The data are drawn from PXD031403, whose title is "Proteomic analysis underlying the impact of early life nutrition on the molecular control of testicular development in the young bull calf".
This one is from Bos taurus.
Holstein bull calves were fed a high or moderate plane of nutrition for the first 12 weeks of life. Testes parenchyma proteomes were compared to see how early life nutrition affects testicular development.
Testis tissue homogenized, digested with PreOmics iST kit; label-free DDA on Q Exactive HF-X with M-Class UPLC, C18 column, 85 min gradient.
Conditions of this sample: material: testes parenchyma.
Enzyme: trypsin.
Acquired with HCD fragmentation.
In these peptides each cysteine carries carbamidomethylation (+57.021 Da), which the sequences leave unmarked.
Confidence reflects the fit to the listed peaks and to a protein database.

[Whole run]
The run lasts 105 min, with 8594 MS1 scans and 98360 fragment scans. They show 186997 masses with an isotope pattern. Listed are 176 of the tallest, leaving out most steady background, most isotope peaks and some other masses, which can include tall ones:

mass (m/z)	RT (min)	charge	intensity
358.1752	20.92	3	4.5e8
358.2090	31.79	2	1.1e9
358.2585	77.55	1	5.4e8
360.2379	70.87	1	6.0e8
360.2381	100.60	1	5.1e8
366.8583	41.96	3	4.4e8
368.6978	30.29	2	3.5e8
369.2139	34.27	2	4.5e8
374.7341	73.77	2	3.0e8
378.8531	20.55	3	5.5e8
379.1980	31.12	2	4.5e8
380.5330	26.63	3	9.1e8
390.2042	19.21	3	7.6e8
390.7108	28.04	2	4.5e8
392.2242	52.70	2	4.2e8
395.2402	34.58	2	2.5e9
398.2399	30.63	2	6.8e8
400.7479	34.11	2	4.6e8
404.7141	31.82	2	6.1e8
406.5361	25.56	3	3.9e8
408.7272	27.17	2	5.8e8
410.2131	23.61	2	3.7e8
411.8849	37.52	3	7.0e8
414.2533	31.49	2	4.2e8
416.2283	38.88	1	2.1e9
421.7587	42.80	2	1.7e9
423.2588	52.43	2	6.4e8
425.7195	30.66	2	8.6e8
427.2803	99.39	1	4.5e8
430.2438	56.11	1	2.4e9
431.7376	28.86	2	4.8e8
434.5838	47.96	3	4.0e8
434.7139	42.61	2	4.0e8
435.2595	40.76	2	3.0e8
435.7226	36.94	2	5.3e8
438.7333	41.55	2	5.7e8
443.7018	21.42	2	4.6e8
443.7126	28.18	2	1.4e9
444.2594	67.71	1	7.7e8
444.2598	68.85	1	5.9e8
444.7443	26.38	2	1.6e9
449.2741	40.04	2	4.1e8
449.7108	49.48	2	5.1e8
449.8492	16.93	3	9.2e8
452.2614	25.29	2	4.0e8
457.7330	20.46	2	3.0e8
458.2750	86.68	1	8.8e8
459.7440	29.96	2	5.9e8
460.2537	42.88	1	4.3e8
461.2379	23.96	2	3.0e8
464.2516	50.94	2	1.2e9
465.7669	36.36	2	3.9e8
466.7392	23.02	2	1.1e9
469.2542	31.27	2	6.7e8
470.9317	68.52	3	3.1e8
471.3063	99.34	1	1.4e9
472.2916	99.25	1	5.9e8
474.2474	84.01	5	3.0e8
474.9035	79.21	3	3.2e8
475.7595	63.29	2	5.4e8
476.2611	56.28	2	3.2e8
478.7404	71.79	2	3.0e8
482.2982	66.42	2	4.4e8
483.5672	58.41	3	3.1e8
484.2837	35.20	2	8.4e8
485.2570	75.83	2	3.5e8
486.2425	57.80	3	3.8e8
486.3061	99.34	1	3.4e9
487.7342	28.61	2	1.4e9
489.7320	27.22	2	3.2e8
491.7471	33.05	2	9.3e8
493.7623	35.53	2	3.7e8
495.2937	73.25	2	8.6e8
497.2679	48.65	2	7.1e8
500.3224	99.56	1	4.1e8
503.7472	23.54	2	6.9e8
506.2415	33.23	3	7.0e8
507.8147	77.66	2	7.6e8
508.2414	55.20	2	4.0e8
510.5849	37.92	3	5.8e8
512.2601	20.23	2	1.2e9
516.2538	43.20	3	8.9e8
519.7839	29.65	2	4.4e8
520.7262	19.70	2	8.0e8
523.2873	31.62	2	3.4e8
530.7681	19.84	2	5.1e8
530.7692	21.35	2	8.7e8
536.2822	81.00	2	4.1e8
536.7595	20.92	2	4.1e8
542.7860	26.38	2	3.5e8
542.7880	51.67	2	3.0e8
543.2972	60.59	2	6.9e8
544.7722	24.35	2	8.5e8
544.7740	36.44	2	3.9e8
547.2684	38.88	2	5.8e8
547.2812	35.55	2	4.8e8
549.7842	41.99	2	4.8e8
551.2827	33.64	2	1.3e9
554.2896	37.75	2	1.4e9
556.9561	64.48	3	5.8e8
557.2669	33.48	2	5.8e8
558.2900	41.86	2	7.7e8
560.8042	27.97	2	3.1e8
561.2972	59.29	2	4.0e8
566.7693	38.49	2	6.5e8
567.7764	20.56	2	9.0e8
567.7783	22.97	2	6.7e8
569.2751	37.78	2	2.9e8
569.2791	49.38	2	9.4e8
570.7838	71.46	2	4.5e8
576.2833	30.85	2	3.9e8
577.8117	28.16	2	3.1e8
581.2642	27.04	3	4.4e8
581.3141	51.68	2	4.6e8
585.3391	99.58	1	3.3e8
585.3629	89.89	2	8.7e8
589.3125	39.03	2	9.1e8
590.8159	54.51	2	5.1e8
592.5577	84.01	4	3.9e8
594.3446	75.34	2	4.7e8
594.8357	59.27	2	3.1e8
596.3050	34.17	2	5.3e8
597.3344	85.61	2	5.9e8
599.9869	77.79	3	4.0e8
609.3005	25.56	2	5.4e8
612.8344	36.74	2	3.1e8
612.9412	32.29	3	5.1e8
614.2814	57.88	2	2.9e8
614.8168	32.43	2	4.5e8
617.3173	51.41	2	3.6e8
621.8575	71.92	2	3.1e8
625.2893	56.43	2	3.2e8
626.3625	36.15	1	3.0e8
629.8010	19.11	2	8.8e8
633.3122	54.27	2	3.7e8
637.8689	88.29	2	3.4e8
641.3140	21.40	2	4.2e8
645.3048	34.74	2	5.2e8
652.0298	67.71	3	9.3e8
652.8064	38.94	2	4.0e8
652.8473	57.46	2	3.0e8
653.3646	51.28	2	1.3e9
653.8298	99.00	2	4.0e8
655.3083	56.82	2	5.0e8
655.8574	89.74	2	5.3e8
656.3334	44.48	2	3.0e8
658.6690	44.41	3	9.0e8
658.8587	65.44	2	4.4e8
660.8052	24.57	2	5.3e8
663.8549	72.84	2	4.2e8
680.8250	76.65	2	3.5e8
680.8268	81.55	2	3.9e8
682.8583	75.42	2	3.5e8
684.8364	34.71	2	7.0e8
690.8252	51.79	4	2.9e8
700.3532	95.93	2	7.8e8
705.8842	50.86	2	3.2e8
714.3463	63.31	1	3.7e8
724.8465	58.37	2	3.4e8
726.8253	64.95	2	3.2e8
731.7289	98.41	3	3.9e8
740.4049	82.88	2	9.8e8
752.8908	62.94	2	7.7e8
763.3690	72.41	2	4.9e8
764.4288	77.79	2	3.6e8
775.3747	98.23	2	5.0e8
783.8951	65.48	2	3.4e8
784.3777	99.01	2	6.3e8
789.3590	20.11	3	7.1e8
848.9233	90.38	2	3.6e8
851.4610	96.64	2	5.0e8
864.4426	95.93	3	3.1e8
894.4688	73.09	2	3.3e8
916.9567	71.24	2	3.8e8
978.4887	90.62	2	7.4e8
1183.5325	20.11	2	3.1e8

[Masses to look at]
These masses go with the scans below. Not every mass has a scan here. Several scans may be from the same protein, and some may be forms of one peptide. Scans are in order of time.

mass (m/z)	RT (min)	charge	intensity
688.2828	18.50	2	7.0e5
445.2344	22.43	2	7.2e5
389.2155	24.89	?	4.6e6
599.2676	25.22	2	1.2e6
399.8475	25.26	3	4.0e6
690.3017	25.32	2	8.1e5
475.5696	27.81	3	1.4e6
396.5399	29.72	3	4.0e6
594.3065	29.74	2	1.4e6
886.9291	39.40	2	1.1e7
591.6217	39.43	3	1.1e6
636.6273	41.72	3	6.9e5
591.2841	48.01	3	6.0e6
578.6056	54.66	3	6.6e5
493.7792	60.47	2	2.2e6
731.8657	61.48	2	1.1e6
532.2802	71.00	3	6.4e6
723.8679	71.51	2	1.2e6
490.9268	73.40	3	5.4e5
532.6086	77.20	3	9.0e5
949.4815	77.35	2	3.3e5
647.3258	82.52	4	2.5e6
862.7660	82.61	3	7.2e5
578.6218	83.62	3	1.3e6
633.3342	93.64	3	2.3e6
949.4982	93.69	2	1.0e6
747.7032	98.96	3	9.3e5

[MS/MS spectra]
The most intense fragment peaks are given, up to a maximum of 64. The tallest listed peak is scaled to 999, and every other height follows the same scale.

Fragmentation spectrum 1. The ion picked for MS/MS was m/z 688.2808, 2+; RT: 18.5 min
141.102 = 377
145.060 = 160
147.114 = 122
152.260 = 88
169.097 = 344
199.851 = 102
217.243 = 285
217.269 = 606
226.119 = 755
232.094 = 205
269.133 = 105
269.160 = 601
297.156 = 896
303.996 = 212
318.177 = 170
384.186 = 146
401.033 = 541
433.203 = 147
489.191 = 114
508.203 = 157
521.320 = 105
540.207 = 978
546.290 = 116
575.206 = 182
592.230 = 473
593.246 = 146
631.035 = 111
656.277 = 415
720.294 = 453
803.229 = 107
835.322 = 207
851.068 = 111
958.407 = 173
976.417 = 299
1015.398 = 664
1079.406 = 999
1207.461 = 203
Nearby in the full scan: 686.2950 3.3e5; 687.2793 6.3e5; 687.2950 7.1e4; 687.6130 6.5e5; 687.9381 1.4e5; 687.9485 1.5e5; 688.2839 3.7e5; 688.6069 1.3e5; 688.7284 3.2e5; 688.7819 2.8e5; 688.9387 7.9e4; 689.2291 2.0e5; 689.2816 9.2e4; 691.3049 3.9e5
Labelled peaks:
y4+ 592.230
y5+ +Q 720.294
y6+ +D 835.322
y8+ +PM[Oxidation] 1079.406
y8++ 540.207
y10+ +GA 1207.461
b2+ +PA 169.097
b3+ +G 226.119
b4+ +A 297.156
b7+ +PM[Oxidation]D 656.277
y4-NH3+ 575.206
a2+ 141.102
a4+ 269.160
Candidate peptides:
1) PAGAPM[Oxidation]DQPCCR	70%
2) PAGAP[Oxidation]MDQPCCR	30%
Protein: SH3 domain containing GRB2 like 2, endophilin A1 (SH3GL2, Q08DX1)

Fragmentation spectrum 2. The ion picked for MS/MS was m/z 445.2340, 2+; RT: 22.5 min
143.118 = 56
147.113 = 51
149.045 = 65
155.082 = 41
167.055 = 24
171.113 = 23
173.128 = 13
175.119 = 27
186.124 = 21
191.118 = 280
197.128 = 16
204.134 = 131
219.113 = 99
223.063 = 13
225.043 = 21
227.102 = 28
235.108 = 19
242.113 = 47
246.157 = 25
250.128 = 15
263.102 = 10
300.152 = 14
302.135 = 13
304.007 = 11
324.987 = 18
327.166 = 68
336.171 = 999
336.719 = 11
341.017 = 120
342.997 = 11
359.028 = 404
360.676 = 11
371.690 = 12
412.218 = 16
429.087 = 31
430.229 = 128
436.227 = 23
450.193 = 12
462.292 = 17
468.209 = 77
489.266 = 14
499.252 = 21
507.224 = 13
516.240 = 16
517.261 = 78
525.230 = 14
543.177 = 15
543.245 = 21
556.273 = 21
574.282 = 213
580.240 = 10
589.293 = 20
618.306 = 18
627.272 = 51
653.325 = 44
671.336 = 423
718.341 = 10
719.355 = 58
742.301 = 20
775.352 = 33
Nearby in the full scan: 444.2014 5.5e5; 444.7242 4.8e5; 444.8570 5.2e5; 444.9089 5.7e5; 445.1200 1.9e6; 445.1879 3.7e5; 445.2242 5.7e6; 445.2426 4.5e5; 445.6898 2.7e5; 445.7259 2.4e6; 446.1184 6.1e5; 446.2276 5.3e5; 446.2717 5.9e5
Labelled peaks:
y1+ +K 147.113
y4+ +ENV 489.266
y5+ +E 618.306
y6+ +T 719.355
b2+ +GL 171.113
a2+ 143.118
prec-H2O++ 436.227
Candidate peptides:
1) GLTEENVK	90%
Protein: Phosphatidylinositol 3,4,5-trisphosphate-dependent Rac exchanger 1 protein (PREX1, F1N1Q7)
Probably co-isolated: FAPGSPEGK (2+), giving y2+ 204.134, b2+ 219.113, y4+ 430.229, y5+ 517.261, y6+ 574.282, y7+ 671.336

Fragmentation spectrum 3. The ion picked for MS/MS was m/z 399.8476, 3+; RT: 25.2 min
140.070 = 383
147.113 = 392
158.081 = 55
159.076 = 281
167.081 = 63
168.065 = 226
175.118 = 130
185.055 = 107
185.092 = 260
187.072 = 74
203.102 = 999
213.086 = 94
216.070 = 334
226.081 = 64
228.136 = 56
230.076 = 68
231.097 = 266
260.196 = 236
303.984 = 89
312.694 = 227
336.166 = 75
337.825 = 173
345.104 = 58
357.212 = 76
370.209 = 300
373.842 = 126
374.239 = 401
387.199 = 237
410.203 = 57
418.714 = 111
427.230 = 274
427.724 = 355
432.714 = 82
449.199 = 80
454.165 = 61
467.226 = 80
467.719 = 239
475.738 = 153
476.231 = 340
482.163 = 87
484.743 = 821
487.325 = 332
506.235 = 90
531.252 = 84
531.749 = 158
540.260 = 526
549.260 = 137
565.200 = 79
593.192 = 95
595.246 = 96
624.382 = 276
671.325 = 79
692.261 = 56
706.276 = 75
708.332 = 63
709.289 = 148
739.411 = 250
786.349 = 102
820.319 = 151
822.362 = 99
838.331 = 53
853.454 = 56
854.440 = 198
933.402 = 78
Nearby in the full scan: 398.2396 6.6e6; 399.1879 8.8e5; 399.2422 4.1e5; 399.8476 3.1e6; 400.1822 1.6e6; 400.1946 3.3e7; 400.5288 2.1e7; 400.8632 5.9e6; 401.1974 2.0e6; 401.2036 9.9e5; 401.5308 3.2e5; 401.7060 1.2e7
Labelled peaks:
y1+ +R 175.118
y3+ +PD 387.199
y5+ +FH 671.325
y5++ 336.166
y6+ +D 786.349
y8++ +PQ 506.235
y8+++ 337.825
b2+ +DA 187.072
y7-NH3++ 449.199
a2+ 159.076
Candidate peptides:
1) DAPQDFHPDR	90%
Protein: Filamin A (FLNA, F1N169)

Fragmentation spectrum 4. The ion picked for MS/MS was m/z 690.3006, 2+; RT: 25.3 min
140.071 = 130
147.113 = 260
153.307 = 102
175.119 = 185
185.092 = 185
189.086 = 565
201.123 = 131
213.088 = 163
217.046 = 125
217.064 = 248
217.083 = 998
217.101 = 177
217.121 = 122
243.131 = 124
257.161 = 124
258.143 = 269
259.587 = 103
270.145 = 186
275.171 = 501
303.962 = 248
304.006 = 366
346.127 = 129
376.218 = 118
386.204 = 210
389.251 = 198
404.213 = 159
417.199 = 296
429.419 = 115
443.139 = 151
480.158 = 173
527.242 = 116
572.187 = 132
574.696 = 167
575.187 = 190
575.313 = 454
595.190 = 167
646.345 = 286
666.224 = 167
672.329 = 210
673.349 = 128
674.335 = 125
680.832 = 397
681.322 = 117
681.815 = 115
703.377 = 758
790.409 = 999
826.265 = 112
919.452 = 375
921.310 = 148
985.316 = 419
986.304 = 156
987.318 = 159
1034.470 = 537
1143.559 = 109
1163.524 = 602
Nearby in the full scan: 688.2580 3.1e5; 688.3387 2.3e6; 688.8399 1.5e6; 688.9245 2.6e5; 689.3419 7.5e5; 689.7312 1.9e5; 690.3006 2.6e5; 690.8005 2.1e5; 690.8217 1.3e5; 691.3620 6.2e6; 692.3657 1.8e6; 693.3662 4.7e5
Labelled peaks:
y1+ +R 175.119
y3+ +LT 389.251
y5+ +GE 575.313
y6+ +A 646.345
y7+ +G 703.377
y8+ +S 790.409
y9+ +E 919.452
y10+ +D 1034.470
y11+ +E 1163.524
b2+ +SE 217.083
b3+ +E 346.127
b4-H2O+ 443.139
b5-H2O+ 572.187
a2+ 189.086
Candidate peptides:
1) SEEDESGAGELTR	99%
Protein: DNA replication licensing factor MCM7 (MCM7, Q3ZBH9)

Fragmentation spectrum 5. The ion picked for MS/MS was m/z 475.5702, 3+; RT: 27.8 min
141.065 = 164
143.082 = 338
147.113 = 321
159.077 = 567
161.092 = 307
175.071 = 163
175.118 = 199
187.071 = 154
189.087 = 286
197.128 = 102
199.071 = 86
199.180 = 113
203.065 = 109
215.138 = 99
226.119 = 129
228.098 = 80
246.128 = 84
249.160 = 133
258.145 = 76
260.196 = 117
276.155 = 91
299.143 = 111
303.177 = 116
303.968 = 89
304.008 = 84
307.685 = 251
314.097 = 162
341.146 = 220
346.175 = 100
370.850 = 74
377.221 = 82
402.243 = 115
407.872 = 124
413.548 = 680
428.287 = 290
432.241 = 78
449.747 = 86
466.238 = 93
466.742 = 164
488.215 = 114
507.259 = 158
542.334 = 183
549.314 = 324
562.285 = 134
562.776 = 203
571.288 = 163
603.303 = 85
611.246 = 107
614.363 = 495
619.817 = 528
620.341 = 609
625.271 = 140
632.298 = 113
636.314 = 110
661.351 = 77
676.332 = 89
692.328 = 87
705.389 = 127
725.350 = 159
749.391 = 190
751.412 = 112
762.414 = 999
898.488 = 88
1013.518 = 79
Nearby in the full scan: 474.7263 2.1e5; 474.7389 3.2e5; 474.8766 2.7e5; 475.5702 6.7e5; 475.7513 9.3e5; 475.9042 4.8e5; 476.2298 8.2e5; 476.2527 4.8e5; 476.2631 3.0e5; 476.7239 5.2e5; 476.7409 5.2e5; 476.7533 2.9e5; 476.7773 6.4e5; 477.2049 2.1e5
Compared with scan 3, this peptide measures about 227.17 Da heavier. The peaks in common include that scan's b2+. Shifted by that mass, divided by the ion's charge: scan 3's y3+ to 614.363 (y5+ here), y5+ to 898.488 (y7+ here), y5++ to 449.747 (y7++ here), y6+ to 1013.518 (y8+ here), y8++ to 619.817 (y10++ here).
Labelled peaks:
y1+ +K 147.113
y5+ 614.363
y5++ 307.685
y6+ +H 751.412
y7+ +F 898.488
y7++ 449.747
y8+ +D 1013.518
y8++ 507.259
y9++ +Q 571.288
y10++ +P 619.817
y10+++ 413.548
b2+ +DA 187.071
y9-H2O++ 562.285
y9-NH3++ 562.776
a2+ 159.077
int. PQD 341.146
int. PQDF 488.215
int. PQDFH 625.271
Candidate peptides:
1) DAPQDFHPDRVK	99%
Protein: Filamin A (FLNA, F1N169)

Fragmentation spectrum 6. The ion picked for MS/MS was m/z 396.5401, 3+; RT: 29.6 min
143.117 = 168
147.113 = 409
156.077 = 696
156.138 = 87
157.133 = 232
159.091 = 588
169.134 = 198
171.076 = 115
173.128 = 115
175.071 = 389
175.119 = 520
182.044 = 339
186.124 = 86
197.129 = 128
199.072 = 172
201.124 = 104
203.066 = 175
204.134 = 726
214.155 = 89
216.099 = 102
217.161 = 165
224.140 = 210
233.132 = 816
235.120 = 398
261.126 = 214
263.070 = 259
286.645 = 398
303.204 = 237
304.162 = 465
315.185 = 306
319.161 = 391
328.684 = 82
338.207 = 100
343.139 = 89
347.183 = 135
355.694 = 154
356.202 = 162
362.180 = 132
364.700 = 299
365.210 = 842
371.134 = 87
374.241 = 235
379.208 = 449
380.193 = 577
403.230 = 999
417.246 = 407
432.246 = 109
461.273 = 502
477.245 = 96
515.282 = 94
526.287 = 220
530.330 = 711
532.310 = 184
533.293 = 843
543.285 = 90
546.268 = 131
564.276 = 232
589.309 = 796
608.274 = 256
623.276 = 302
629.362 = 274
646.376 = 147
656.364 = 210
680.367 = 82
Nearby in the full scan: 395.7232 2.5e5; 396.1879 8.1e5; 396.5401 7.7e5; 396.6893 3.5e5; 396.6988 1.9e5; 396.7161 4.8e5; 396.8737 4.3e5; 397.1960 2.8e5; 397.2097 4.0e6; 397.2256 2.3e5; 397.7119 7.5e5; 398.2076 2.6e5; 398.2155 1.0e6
Labelled peaks:
y1+ +K 147.113
y3+ +GV 303.204
y4+ +A 374.241
y5+ +S 461.273
b2+ +PH 235.120
b4+ +LE 477.245
b5+ +S 564.276
y6-NH3++ 304.162
y7-H2O++ 347.183
b5-H2O+ 546.268
Candidate peptides:
1) PHLESYSAGVK	90%
Protein: procollagen-proline 3-dioxygenase (P3H2, A6QLY3)

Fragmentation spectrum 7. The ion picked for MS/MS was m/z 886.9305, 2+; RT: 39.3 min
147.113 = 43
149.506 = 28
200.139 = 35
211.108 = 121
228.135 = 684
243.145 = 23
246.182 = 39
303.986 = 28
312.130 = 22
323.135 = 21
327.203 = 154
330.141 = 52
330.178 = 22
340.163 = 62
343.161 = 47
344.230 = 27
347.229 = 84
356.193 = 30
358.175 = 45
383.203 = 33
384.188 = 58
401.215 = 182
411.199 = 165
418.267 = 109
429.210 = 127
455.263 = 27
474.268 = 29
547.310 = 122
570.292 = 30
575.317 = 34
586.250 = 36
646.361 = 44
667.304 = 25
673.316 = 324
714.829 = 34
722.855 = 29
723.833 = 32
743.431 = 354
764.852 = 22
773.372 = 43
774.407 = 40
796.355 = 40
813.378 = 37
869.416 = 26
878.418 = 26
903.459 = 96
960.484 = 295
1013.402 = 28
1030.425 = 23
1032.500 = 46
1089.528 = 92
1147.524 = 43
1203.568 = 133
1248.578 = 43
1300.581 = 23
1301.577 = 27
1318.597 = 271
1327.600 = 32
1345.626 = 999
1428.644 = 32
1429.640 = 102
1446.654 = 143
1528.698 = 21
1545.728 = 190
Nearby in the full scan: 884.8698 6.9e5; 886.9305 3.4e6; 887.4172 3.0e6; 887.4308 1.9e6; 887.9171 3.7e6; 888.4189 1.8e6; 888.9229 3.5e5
Labelled peaks:
y1+ +K 147.113
y2+ +V 246.182
y3+ +T 347.229
y4+ +A 418.267
y5+ +E 547.310
y7+ +PV 743.431
y8+ +C 903.459
y9+ +G 960.484
y10+ +E 1089.528
y11+ +N 1203.568
y12+ +D 1318.597
y13+ +Q 1446.654
y13++ 723.833
y14+ +V 1545.728
y14++ 773.372
b2+ +VQ 228.135
b3+ +V 327.203
b4+ +Q 455.263
b5+ +D 570.292
b7+ +NE 813.378
b9+ +GC 1030.425
y12-H2O+ 1300.581
y12-NH3+ 1301.577
y13-H2O+ 1428.644
y13-NH3+ 1429.640
y13-H2O++ 714.829
y14-NH3+ 1528.698
y14-NH3++ 764.852
b2-NH3+ 211.108
b6-NH3+ 667.304
b7-NH3+ 796.355
b9-NH3+ 1013.402
a2+ 200.139
prec-NH3++ 878.418
int. VQD 343.161
int. QVQ 356.193
Candidate peptides:
1) VQVQDNEGCPVEATVK	99%
Protein: Filamin A (FLNA, F1N169)

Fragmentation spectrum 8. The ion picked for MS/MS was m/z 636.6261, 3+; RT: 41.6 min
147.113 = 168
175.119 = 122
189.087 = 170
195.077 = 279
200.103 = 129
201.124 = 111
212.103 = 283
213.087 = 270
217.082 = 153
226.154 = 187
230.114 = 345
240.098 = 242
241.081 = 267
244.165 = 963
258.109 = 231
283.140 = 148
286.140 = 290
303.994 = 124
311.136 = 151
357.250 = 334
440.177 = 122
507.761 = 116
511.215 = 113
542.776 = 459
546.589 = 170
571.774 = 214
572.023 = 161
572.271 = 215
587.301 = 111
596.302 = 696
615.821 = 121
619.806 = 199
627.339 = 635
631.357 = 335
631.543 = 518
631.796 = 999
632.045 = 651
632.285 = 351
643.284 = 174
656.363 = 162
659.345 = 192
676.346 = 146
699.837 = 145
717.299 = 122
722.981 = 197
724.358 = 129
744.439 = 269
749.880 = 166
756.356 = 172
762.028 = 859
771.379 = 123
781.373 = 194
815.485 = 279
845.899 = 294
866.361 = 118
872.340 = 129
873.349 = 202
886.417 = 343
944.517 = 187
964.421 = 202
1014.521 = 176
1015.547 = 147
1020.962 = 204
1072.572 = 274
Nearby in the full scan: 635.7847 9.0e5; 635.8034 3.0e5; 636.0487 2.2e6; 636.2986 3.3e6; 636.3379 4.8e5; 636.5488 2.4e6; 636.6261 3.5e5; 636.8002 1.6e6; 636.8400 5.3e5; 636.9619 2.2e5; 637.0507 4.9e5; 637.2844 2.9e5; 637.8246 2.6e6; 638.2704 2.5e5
Labelled peaks:
y1+ +R 175.119
y11++ 615.821
y12++ +S 659.345
y14++ +DE 781.373
y15++ +E 845.899
b2+ +SE 217.082
a2+ 189.087
Candidate peptides:
1) SEEDESGAGELTREELR at M+1	75%
Protein: DNA replication licensing factor MCM7 (MCM7, Q3ZBH9), if the peptide is right

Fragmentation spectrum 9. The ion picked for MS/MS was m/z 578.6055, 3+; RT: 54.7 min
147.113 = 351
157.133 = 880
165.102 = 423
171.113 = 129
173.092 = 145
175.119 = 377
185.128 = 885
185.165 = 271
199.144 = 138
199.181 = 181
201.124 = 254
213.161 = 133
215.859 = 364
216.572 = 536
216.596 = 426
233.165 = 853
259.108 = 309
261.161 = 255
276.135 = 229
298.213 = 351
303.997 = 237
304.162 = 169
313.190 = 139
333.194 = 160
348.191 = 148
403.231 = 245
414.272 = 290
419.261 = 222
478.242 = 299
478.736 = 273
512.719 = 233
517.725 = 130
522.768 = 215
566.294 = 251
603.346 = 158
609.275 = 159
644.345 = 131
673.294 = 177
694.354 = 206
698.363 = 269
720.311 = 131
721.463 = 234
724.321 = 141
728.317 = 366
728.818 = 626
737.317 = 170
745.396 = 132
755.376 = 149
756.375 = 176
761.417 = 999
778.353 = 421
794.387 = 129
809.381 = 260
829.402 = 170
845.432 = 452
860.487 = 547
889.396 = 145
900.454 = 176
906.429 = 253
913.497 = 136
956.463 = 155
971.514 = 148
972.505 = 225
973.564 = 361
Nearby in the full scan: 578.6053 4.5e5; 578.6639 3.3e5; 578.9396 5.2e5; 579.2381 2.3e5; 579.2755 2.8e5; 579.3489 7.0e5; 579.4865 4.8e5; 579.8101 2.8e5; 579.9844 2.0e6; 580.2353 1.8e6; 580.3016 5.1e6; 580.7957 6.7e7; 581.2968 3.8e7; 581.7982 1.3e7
Labelled peaks:
y1+ +K 147.113
y4+ +SGK 419.261
y7+ +DDE 778.353
y8+ +Q 906.429
y11++ +EFY 673.294
y12++ +Q 737.317
b2+ +FL 261.161
b7+ 956.463
y8-NH3+ 889.396
y12-H2O++ 728.317
y12-NH3++ 728.818
a2+ 233.165
Candidate peptides:
1) FLQEFYQDDESGKK	90%
Protein: DNA replication licensing factor MCM7 (MCM7, Q3ZBH9)
Probably co-isolated: ALLVSANQTLK (2+), giving b2+ 185.128, b3+ 298.213, y5+ 603.346, y7+ 761.417, y8+ 860.487, y9+ 973.564

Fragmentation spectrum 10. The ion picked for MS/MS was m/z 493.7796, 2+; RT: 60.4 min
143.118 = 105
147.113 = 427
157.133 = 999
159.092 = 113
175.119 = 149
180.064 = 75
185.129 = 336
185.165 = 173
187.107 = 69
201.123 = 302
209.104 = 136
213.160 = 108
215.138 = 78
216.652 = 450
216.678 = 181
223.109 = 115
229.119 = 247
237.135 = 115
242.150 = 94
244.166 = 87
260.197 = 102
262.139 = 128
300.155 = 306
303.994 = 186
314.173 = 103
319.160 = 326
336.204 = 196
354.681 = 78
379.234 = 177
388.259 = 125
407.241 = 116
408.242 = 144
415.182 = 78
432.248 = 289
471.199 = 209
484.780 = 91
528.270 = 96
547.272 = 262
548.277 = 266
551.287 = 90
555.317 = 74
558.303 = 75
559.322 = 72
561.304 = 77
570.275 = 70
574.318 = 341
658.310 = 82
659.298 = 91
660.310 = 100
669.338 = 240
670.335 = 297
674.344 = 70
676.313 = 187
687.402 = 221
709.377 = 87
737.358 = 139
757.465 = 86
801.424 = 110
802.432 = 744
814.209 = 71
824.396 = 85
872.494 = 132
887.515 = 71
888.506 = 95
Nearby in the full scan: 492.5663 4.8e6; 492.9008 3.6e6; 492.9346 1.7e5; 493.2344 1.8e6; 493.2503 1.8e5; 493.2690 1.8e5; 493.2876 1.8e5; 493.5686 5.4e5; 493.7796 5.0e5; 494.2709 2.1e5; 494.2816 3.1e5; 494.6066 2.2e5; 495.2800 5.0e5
Labelled peaks:
y1+ +K 147.113
y3+ +LQ 388.259
y5+ +AD 574.318
y6+ +L 687.402
y7+ +D 802.432
b2+ +AL 185.129
b3+ +D 300.155
a2+ 157.133
prec-H2O++ 484.780
int. DLAD 415.182
Candidate peptides:
1) ALDLADLQK	99%
Protein: Transmembrane protein 214 (TMEM214, A4FV45)
Probably co-isolated: VVHAFDMEDLGDK (3+), giving y2+ 262.139, y3+ 319.160, b3+ 336.204, b4+ 407.241, y4+ 432.248, y5+ 547.272, b6+ 669.338, y6+ 676.313

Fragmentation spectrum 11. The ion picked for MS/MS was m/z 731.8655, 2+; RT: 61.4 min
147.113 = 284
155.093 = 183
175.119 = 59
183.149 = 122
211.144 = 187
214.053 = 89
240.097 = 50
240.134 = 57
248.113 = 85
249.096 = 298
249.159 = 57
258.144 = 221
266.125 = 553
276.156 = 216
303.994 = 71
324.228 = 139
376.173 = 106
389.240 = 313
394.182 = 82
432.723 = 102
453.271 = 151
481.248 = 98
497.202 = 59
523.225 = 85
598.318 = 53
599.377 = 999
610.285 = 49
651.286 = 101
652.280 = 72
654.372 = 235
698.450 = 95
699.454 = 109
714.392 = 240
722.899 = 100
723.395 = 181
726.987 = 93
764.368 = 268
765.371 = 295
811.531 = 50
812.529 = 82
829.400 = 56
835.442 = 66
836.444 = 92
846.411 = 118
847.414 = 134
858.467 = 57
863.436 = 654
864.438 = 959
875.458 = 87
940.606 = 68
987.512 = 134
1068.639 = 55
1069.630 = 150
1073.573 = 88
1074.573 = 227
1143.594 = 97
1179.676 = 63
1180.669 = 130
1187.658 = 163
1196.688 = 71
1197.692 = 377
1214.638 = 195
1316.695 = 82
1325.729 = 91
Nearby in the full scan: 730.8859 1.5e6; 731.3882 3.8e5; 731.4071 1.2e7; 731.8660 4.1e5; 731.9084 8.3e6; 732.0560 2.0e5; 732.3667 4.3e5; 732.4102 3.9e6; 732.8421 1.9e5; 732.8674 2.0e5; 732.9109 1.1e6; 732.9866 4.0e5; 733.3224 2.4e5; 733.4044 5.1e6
Labelled peaks:
y1+ +R 175.119
y7+ 858.467
y8+ +E 987.512
y10+ +GV 1143.594
y11+ +A 1214.638
Candidate peptides:
1) TM[Oxidation]AGVEDLQLVDR	90%
Protein: procollagen-proline 3-dioxygenase (P3H2, A6QLY3)

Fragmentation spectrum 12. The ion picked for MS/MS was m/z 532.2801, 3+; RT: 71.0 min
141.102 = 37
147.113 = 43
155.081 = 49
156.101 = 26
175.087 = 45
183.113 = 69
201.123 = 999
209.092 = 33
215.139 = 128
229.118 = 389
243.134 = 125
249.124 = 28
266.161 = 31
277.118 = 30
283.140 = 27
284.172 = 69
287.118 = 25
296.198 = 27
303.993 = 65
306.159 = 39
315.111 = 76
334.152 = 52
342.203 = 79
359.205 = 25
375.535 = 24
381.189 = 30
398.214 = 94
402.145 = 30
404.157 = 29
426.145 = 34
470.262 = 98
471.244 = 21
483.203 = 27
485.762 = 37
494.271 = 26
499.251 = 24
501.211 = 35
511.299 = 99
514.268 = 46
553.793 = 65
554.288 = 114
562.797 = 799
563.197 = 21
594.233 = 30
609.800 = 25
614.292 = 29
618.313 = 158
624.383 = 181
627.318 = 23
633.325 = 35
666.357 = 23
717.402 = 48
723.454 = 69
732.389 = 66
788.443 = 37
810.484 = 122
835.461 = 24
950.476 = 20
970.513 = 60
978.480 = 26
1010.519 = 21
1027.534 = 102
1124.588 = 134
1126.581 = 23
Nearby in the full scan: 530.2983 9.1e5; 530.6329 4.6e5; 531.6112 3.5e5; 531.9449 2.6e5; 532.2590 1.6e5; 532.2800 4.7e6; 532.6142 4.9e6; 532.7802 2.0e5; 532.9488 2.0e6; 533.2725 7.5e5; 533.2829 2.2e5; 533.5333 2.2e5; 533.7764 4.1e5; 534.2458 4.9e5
Labelled peaks:
y1+ +K 147.113
y2+ +H 284.172
y3+ +N 398.214
y4+ +L 511.299
y5+ +L 624.383
y6+ +V 723.454
y7+ +S 810.484
y8+ +C 970.513
y8++ 485.762
y9+ +G 1027.534
y9++ 514.268
y10+ +P 1124.588
y10++ 562.797
y11++ +E 627.318
b2+ +DL 229.118
b3+ +L 342.203
b4+ +E 471.244
y2-H2O+ 266.161
y3-NH3+ 381.189
y4-NH3+ 494.271
y10-H2O++ 553.793
y10-NH3++ 554.288
y11-H2O++ 618.313
a2+ 201.123
int. PG 155.081
int. LE-CO 215.139
int. LE 243.134
int. PGC 315.111
int. PGCS 402.145
int. GCSV 404.157
int. PGCSV 501.211
int. PGCSVL 614.292
Candidate peptides:
1) DLLEPGCSVLLNHK	99%
Protein: 26S proteasome regulatory subunit 4 (PSMC1, A4FUZ3)

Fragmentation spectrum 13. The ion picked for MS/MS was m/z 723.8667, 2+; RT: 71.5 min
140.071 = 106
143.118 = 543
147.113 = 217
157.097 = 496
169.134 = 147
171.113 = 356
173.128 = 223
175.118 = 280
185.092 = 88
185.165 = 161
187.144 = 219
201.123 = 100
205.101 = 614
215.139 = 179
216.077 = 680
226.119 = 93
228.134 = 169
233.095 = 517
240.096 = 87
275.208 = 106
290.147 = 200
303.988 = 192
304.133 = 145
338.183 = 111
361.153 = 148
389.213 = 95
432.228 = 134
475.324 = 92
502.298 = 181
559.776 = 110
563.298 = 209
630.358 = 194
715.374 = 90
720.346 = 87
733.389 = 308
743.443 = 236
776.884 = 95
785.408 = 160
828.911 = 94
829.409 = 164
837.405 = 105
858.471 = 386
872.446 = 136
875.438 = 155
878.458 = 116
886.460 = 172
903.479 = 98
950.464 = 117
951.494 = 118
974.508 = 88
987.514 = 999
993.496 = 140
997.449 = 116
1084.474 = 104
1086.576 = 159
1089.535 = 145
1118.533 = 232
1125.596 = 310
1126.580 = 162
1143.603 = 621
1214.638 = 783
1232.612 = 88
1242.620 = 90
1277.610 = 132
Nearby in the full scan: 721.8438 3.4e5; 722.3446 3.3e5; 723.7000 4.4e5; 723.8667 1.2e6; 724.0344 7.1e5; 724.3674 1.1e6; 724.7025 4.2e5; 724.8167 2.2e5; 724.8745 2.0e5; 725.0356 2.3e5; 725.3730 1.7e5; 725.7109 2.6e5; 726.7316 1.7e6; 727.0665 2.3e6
Relative to scan 11, this peptide measures about 16.00 Da lighter. Recurring here: that scan's y1+, y7+, y8+, y10+ and y11+.
Labelled peaks:
y1+ +R 175.118
y2+ +D 290.147
y3+ +V 389.213
y4+ +L 502.298
y5+ +Q 630.358
y6+ +L 743.443
y7+ +D 858.471
y8+ +E 987.514
y9+ +V 1086.576
y10+ +G 1143.603
y11+ +A 1214.638
b2+ +TM 233.095
b3+ +A 304.133
b4+ +G 361.153
y10-H2O+ 1125.596
y10-NH3+ 1126.580
y10-H2O++ 563.298
a2+ 205.101
int. GV 157.097
int. AGV 228.134
Candidate peptides:
1) TMAGVEDLQLVDR	99%
Protein: procollagen-proline 3-dioxygenase (P3H2, A6QLY3)

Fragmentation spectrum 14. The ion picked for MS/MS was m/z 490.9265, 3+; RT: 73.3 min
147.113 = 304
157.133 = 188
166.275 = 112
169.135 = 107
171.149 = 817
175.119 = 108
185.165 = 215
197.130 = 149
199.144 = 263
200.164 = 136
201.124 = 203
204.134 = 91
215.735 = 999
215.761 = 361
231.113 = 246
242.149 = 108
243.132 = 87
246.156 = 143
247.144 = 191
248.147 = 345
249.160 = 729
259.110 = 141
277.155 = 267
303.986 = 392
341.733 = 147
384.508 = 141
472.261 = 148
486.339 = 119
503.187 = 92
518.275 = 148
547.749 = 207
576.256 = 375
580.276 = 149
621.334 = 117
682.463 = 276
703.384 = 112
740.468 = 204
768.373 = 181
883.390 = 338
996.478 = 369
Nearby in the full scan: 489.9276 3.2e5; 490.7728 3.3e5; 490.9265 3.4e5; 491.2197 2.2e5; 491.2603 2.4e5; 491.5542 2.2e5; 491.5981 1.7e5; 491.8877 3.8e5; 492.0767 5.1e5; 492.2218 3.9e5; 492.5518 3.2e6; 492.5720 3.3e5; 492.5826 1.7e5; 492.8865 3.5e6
Labelled peaks:
y1+ +K 147.113
y4+ +HFS 518.275
y6+ +SY 768.373
y7+ +D 883.390
y8+ +L 996.478
y9++ +Y 580.276
b2+ +VV 199.144
a2+ 171.149
int. DSYH 503.187
Candidate peptides:
1) VVLYLDSYHFSK	99%
Protein: Phosphatidylinositol 3,4,5-trisphosphate-dependent Rac exchanger 1 protein (PREX1, F1N1Q7)

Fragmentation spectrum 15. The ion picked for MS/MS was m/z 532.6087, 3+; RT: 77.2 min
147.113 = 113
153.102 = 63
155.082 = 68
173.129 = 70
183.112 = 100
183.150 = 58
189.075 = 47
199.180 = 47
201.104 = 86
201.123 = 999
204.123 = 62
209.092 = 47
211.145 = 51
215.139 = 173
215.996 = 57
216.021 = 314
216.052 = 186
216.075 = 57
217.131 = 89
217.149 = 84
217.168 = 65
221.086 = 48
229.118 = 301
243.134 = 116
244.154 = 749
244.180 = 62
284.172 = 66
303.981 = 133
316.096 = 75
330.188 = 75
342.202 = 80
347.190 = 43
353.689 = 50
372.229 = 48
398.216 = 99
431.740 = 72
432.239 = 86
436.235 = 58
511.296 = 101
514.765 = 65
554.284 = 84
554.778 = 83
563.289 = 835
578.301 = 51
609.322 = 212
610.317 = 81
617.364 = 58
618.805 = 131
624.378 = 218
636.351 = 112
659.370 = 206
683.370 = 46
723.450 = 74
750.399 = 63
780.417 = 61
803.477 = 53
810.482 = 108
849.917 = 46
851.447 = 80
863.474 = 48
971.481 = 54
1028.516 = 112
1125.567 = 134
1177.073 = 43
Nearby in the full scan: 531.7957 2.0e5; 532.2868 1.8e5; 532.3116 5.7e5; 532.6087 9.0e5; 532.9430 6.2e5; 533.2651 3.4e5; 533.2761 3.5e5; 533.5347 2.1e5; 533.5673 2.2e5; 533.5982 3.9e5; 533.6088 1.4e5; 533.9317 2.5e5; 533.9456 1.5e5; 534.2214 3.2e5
Labelled peaks: nothing assigned
Candidate peptides: no confident match

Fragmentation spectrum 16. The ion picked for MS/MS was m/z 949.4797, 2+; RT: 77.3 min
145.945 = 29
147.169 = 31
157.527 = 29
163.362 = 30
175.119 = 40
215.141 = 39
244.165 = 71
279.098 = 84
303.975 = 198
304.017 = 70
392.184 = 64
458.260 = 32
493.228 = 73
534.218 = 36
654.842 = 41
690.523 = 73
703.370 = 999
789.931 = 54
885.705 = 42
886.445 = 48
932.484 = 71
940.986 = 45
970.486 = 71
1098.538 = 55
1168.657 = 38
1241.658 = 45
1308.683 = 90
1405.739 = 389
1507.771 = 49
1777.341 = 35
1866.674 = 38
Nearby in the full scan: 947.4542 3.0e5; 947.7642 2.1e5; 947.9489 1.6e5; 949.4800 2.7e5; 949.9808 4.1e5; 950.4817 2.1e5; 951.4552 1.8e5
Labelled peaks:
y1+ +R 175.119
y8+ 970.486
y9+ +Q 1098.538
y11+ +PI 1308.683
y11++ 654.842
y12+ +P 1405.739
y12++ 703.370
b2+ +YD 279.098
b3+ +L 392.184
b4+ +T 493.228
int. LT 215.141
Candidate peptides:
1) YDLTPPIQTTSTLYER	90%
Protein: Transmembrane protein 214 (TMEM214, A4FV45)

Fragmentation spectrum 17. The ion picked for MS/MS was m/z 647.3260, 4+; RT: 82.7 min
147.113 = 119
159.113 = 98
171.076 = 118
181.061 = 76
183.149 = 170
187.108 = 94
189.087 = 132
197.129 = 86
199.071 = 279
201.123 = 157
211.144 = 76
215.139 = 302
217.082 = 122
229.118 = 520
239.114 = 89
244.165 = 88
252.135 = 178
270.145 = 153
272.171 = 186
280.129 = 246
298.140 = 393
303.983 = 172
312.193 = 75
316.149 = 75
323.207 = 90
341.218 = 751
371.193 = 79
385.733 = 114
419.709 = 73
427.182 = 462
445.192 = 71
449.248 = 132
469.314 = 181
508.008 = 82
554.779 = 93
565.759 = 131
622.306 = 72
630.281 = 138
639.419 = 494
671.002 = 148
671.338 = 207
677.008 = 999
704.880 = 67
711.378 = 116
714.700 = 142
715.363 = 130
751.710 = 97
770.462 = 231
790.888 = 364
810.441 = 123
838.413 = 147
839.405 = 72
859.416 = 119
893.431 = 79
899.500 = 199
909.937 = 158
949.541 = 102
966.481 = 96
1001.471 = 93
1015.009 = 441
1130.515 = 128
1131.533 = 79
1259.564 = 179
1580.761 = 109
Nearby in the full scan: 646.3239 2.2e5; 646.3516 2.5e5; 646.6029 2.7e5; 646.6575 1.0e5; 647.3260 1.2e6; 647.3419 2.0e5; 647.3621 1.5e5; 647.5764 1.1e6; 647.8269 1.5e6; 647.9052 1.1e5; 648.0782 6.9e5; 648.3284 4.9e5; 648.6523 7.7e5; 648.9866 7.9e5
Labelled peaks:
y1+ +K 147.113
y2+ +P 244.165
y3+ +P 341.218
y4+ +K 469.314
y6+ +GI 639.419
y7+ +M 770.462
y7++ 385.733
y8+ +E 899.500
y13+ 1580.761
y13++ 790.888
y14++ +H 859.416
y15++ +T 909.937
y16++ +L 966.481
y17++ +P 1015.009
y17+++ 677.008
y18+++ +L 714.700
b2+ +ES 217.082
b3+ +V 316.149
b4+ +E 445.192
y3-H2O+ 323.207
b2-H2O+ 199.071
b3-H2O+ 298.140
b4-H2O+ 427.182
a2+ 189.087
int. SV-CO 159.113
int. LP-CO 183.149
int. SV 187.108
int. LT-H2O 197.129
int. VE-CO 201.123
int. LP 211.144
int. LT 215.139
int. VE 229.118
int. TH 239.114
int. PLT 312.193
int. PLTH 449.248
Candidate peptides:
1) ESVELPLTHPEYYEEMGIKPPK	99%
Protein: 26S proteasome regulatory subunit 4 (PSMC1, A4FUZ3)

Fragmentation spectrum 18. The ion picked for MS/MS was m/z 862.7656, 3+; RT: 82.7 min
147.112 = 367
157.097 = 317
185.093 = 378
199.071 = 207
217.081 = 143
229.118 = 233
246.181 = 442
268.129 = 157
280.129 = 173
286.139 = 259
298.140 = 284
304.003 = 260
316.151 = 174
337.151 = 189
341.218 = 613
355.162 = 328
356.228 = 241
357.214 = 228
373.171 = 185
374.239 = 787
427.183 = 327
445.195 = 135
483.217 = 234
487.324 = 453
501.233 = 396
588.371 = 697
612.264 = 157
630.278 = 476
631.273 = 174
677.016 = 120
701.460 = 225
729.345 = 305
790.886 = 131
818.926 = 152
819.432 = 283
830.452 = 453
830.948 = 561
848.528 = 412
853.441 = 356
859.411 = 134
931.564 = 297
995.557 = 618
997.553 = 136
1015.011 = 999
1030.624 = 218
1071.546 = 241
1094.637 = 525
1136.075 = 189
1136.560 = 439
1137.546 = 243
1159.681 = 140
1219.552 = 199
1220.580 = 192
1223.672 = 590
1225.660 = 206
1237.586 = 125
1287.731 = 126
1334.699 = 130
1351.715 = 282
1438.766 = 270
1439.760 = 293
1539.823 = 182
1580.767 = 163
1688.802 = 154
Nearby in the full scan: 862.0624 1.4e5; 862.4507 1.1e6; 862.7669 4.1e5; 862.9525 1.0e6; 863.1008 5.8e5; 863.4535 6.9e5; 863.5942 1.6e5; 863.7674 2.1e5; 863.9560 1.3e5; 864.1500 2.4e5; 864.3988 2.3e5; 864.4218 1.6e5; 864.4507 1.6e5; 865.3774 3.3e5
Same neutral mass as scan 17, in a different charge state and at about the same time. Shared peaks include scan 17's b3+, b4+, y1+, y3+, y13+, y13++, y14++ and y17++.
Labelled peaks:
y1+ +K 147.112
y3+ +PP 341.218
y13+ 1580.767
y13++ 790.886
y14++ +H 859.411
y17++ +PLT 1015.011
y18++ +L 1071.546
y19++ +E 1136.075
b2+ +ES 217.081
b3+ +V 316.151
b4+ +E 445.195
b21++ 1220.580
b2-H2O+ 199.071
b3-H2O+ 298.140
b4-H2O+ 427.183
Candidate peptides:
1) ESVELPLTHPEYYEEMGIKPPK	90%
Protein: 26S proteasome regulatory subunit 4 (PSMC1, A4FUZ3)
Probably co-isolated: SPTSQEVM[Oxidation]FLTIQVK (2+), giving b2+ 185.093, y2+ 246.181, b3+ 286.139, b4+ 373.171, y3+ 374.239, y4+ 487.324, b5+ 501.233, y5+ 588.371, y6+ 701.460, b7+ 729.345, y7+ 848.528, y8+ 995.557, y10+ 1223.672, y12+ 1438.766

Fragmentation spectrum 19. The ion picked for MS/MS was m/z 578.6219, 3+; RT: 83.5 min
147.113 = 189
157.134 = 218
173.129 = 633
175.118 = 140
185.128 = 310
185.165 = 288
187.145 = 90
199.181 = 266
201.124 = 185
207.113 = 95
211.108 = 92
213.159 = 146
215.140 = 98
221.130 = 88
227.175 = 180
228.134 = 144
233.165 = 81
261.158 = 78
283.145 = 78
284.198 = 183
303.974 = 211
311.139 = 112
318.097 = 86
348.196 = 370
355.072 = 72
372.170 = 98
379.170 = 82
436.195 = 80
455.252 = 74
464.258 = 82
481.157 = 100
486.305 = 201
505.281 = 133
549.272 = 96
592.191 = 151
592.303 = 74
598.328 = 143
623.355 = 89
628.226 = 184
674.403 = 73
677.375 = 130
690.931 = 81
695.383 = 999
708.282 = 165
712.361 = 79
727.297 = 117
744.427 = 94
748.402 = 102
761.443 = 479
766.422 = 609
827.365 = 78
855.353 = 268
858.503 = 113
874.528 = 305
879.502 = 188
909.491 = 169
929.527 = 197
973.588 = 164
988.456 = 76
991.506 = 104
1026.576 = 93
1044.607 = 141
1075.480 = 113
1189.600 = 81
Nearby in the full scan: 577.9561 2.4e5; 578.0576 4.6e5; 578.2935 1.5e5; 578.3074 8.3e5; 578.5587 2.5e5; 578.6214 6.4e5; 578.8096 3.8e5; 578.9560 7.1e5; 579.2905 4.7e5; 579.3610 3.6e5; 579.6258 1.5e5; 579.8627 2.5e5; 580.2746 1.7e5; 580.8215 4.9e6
Labelled peaks: nothing assigned
Candidate peptides: unassigned

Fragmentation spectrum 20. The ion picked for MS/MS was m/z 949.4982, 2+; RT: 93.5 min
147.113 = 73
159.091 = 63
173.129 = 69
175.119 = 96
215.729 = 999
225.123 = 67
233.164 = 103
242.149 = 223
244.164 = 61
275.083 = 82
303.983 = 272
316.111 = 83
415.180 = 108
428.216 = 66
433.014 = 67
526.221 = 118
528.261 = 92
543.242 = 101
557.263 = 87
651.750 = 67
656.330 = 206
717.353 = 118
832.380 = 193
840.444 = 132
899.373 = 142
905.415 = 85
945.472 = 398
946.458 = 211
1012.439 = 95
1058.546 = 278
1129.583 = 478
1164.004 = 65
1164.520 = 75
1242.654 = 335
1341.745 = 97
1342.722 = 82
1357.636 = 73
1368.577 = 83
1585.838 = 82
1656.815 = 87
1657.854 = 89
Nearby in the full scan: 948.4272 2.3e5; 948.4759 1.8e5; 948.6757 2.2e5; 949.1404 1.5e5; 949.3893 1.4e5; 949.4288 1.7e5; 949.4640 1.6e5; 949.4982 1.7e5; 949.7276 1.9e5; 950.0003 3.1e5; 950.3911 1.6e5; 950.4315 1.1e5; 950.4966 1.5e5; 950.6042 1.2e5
Labelled peaks:
y1+ +K 147.113
y6+ 717.353
y7+ +D 832.380
y8+ +L 945.472
y9+ +I 1058.546
y10+ +A 1129.583
y11+ +I 1242.654
y12+ +V 1341.745
y14+ +DE 1585.838
y15+ +A 1656.815
b2+ +IQ 242.149
b4+ +AD 428.216
b5+ +E 557.263
b6+ +V 656.330
b8+ +IA 840.444
b2-NH3+ 225.123
int. ADE 316.111
int. ADEV 415.180
Candidate peptides:
1) IQADEVIAILDQEQQGK	99%
Protein: procollagen-proline 3-dioxygenase (P3H2, A6QLY3)

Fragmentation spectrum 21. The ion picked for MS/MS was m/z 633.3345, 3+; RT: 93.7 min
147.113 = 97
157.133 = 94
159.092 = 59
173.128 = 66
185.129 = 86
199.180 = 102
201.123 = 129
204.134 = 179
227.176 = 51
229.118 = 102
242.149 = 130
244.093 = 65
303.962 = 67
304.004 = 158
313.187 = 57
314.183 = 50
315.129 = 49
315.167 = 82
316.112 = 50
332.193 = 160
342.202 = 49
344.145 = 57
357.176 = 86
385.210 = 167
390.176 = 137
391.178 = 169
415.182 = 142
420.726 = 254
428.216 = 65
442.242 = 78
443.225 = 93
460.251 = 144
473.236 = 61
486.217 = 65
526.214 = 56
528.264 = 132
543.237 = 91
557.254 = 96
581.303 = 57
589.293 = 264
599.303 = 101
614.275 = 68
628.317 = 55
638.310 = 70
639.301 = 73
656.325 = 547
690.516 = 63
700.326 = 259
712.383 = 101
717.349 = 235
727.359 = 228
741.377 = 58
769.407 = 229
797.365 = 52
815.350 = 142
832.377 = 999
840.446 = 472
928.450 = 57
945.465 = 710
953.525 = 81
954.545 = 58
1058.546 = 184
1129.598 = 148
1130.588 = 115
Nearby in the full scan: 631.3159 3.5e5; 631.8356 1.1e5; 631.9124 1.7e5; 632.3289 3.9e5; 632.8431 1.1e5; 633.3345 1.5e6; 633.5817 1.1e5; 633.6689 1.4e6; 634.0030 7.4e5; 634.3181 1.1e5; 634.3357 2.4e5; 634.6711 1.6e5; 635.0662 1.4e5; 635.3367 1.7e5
Same neutral mass as scan 20, at another charge and at about the same time. The peaks in common include scan 20's b5+, b6+, b8+, y1+, y6+, y7+, y8+ and y9+.
Labelled peaks:
y1+ +K 147.113
y2+ +G 204.134
y3+ +Q 332.193
y4+ +Q 460.251
y5+ +E 589.293
y6+ +Q 717.349
y7+ +D 832.377
y8+ +L 945.465
y8++ 473.236
y9+ +I 1058.546
b2+ +IQ 242.149
b3+ +A 313.187
b4+ +D 428.216
b5+ +E 557.254
b6+ +V 656.325
b7+ +I 769.407
b8+ +A 840.446
b9+ +I 953.525
y3-H2O+ 314.183
y3-NH3+ 315.167
y4-H2O+ 442.242
y4-NH3+ 443.225
y6-NH3+ 700.326
y7-NH3+ 815.350
b6-H2O+ 638.310
b6-NH3+ 639.301
int. IA-CO 157.133
int. IA 185.129
int. IL-CO 199.180
int. EV-CO 201.123
int. IL 227.176
int. EV 229.118
int. DQ 244.093
int. QAD 315.129
int. ADE 316.112
int. EVI 342.202
int. DEV 344.145
int. LDQ 357.176
int. ADEV 415.182
int. LDQE 486.217
Candidate peptides:
1) IQADEVIAILDQEQQGK	99%
Protein: procollagen-proline 3-dioxygenase (P3H2, A6QLY3)

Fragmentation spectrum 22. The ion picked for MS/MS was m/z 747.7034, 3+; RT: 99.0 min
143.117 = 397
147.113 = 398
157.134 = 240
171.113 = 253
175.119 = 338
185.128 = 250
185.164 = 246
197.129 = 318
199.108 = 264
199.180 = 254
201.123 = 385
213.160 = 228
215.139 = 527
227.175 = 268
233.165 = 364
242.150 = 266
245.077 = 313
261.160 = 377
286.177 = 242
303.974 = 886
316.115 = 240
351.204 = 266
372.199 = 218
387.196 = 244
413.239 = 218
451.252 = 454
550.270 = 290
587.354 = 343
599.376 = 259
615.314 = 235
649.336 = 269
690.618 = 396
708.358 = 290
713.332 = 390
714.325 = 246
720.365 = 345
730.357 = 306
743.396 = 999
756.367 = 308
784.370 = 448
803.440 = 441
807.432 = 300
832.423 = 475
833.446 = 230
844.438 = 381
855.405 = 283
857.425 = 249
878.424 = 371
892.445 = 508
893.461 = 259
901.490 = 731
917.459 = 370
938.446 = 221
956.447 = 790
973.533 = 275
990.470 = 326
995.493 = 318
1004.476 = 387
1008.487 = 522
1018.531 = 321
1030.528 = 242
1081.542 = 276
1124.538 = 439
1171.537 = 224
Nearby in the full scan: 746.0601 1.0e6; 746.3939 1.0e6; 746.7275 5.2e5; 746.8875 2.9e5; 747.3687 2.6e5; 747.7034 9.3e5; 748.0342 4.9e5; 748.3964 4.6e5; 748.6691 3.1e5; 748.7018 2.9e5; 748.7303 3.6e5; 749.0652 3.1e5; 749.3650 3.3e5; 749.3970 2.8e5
Labelled peaks:
y1+ +R 175.119
y4+ +VEM[Oxidation] 550.270
y5+ +Y 713.332
y6+ +A 784.370
y7+ +A 855.405
y8+ +T 956.447
b9+ 893.461
b10+ +D 1008.487
y3-CH4SO+ 387.196
y5-CH4SO+ 649.336
y6-CH4SO+ 720.365
y8-H2O+ 938.446
b10-H2O+ 990.470
Candidate peptides:
1) QPAVPESLADYITAAYVEM[Oxidation]R at M+1	90%
Protein: DNA replication licensing factor MCM7 (MCM7, Q3ZBH9)

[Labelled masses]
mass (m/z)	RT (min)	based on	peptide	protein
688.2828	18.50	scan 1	PAGAPM[Oxidation]DQPCCR (site uncertain)	SH3GL2
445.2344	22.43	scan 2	GLTEENVK	PREX1
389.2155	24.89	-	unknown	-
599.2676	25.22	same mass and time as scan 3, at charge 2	DAPQDFHPDR	FLNA
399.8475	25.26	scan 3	DAPQDFHPDR	FLNA
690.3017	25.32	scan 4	SEEDESGAGELTR	MCM7
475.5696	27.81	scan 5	DAPQDFHPDRVK	FLNA
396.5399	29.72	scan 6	PHLESYSAGVK	P3H2
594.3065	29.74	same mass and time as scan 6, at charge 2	PHLESYSAGVK	P3H2
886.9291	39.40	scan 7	VQVQDNEGCPVEATVK	FLNA
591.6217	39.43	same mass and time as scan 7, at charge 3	VQVQDNEGCPVEATVK	FLNA
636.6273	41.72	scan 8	SEEDESGAGELTREELR at M+1 (uncertain)	MCM7, if the peptide is right
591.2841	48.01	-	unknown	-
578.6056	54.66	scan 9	FLQEFYQDDESGKK	MCM7
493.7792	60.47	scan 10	ALDLADLQK	TMEM214
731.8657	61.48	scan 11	TM[Oxidation]AGVEDLQLVDR	P3H2
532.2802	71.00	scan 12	DLLEPGCSVLLNHK	PSMC1
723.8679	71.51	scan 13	TMAGVEDLQLVDR	P3H2
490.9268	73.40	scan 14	VVLYLDSYHFSK	PREX1
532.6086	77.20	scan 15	unknown	-
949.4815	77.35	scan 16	YDLTPPIQTTSTLYER	TMEM214
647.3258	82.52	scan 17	ESVELPLTHPEYYEEMGIKPPK	PSMC1
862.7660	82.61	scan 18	ESVELPLTHPEYYEEMGIKPPK	PSMC1
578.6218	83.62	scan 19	unknown	-
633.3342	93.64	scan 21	IQADEVIAILDQEQQGK	P3H2
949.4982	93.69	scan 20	IQADEVIAILDQEQQGK	P3H2
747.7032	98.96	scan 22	QPAVPESLADYITAAYVEM[Oxidation]R at M+1	MCM7

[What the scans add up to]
- Scans 2 and 14: 2 peptides of Phosphatidylinositol 3,4,5-trisphosphate-dependent Rac exchanger 1 protein (PREX1, F1N1Q7). These scans cover residues 88-95 and 1433-1444 of its 1653 residues.
- Scans 3, 5 and 7: 3 peptides of Filamin A (FLNA, F1N169). These scans cover residues 665-676 and 709-724 of its 2647 residues.
- Scans 4, 9 and 22: 3 peptides of DNA replication licensing factor MCM7 (MCM7, Q3ZBH9). These scans cover residues 16-29, 309-321 and 570-589 of its 719 residues. Scan 8 may belong here too.
- Scans 6, 11, 13, 20 and 21: 3 peptides of procollagen-proline 3-dioxygenase (P3H2, A6QLY3). These scans cover residues 191-203, 207-217 and 679-695 of its 706 residues.
- Scans 10 and 16: 2 peptides of Transmembrane protein 214 (TMEM214, A4FV45). These scans cover residues 45-60 and 115-123 of its 687 residues.
- Scans 12, 17 and 18: 2 peptides of 26S proteasome regulatory subunit 4 (PSMC1, A4FUZ3). These scans cover residues 142-155 and 199-220 of its 440 residues.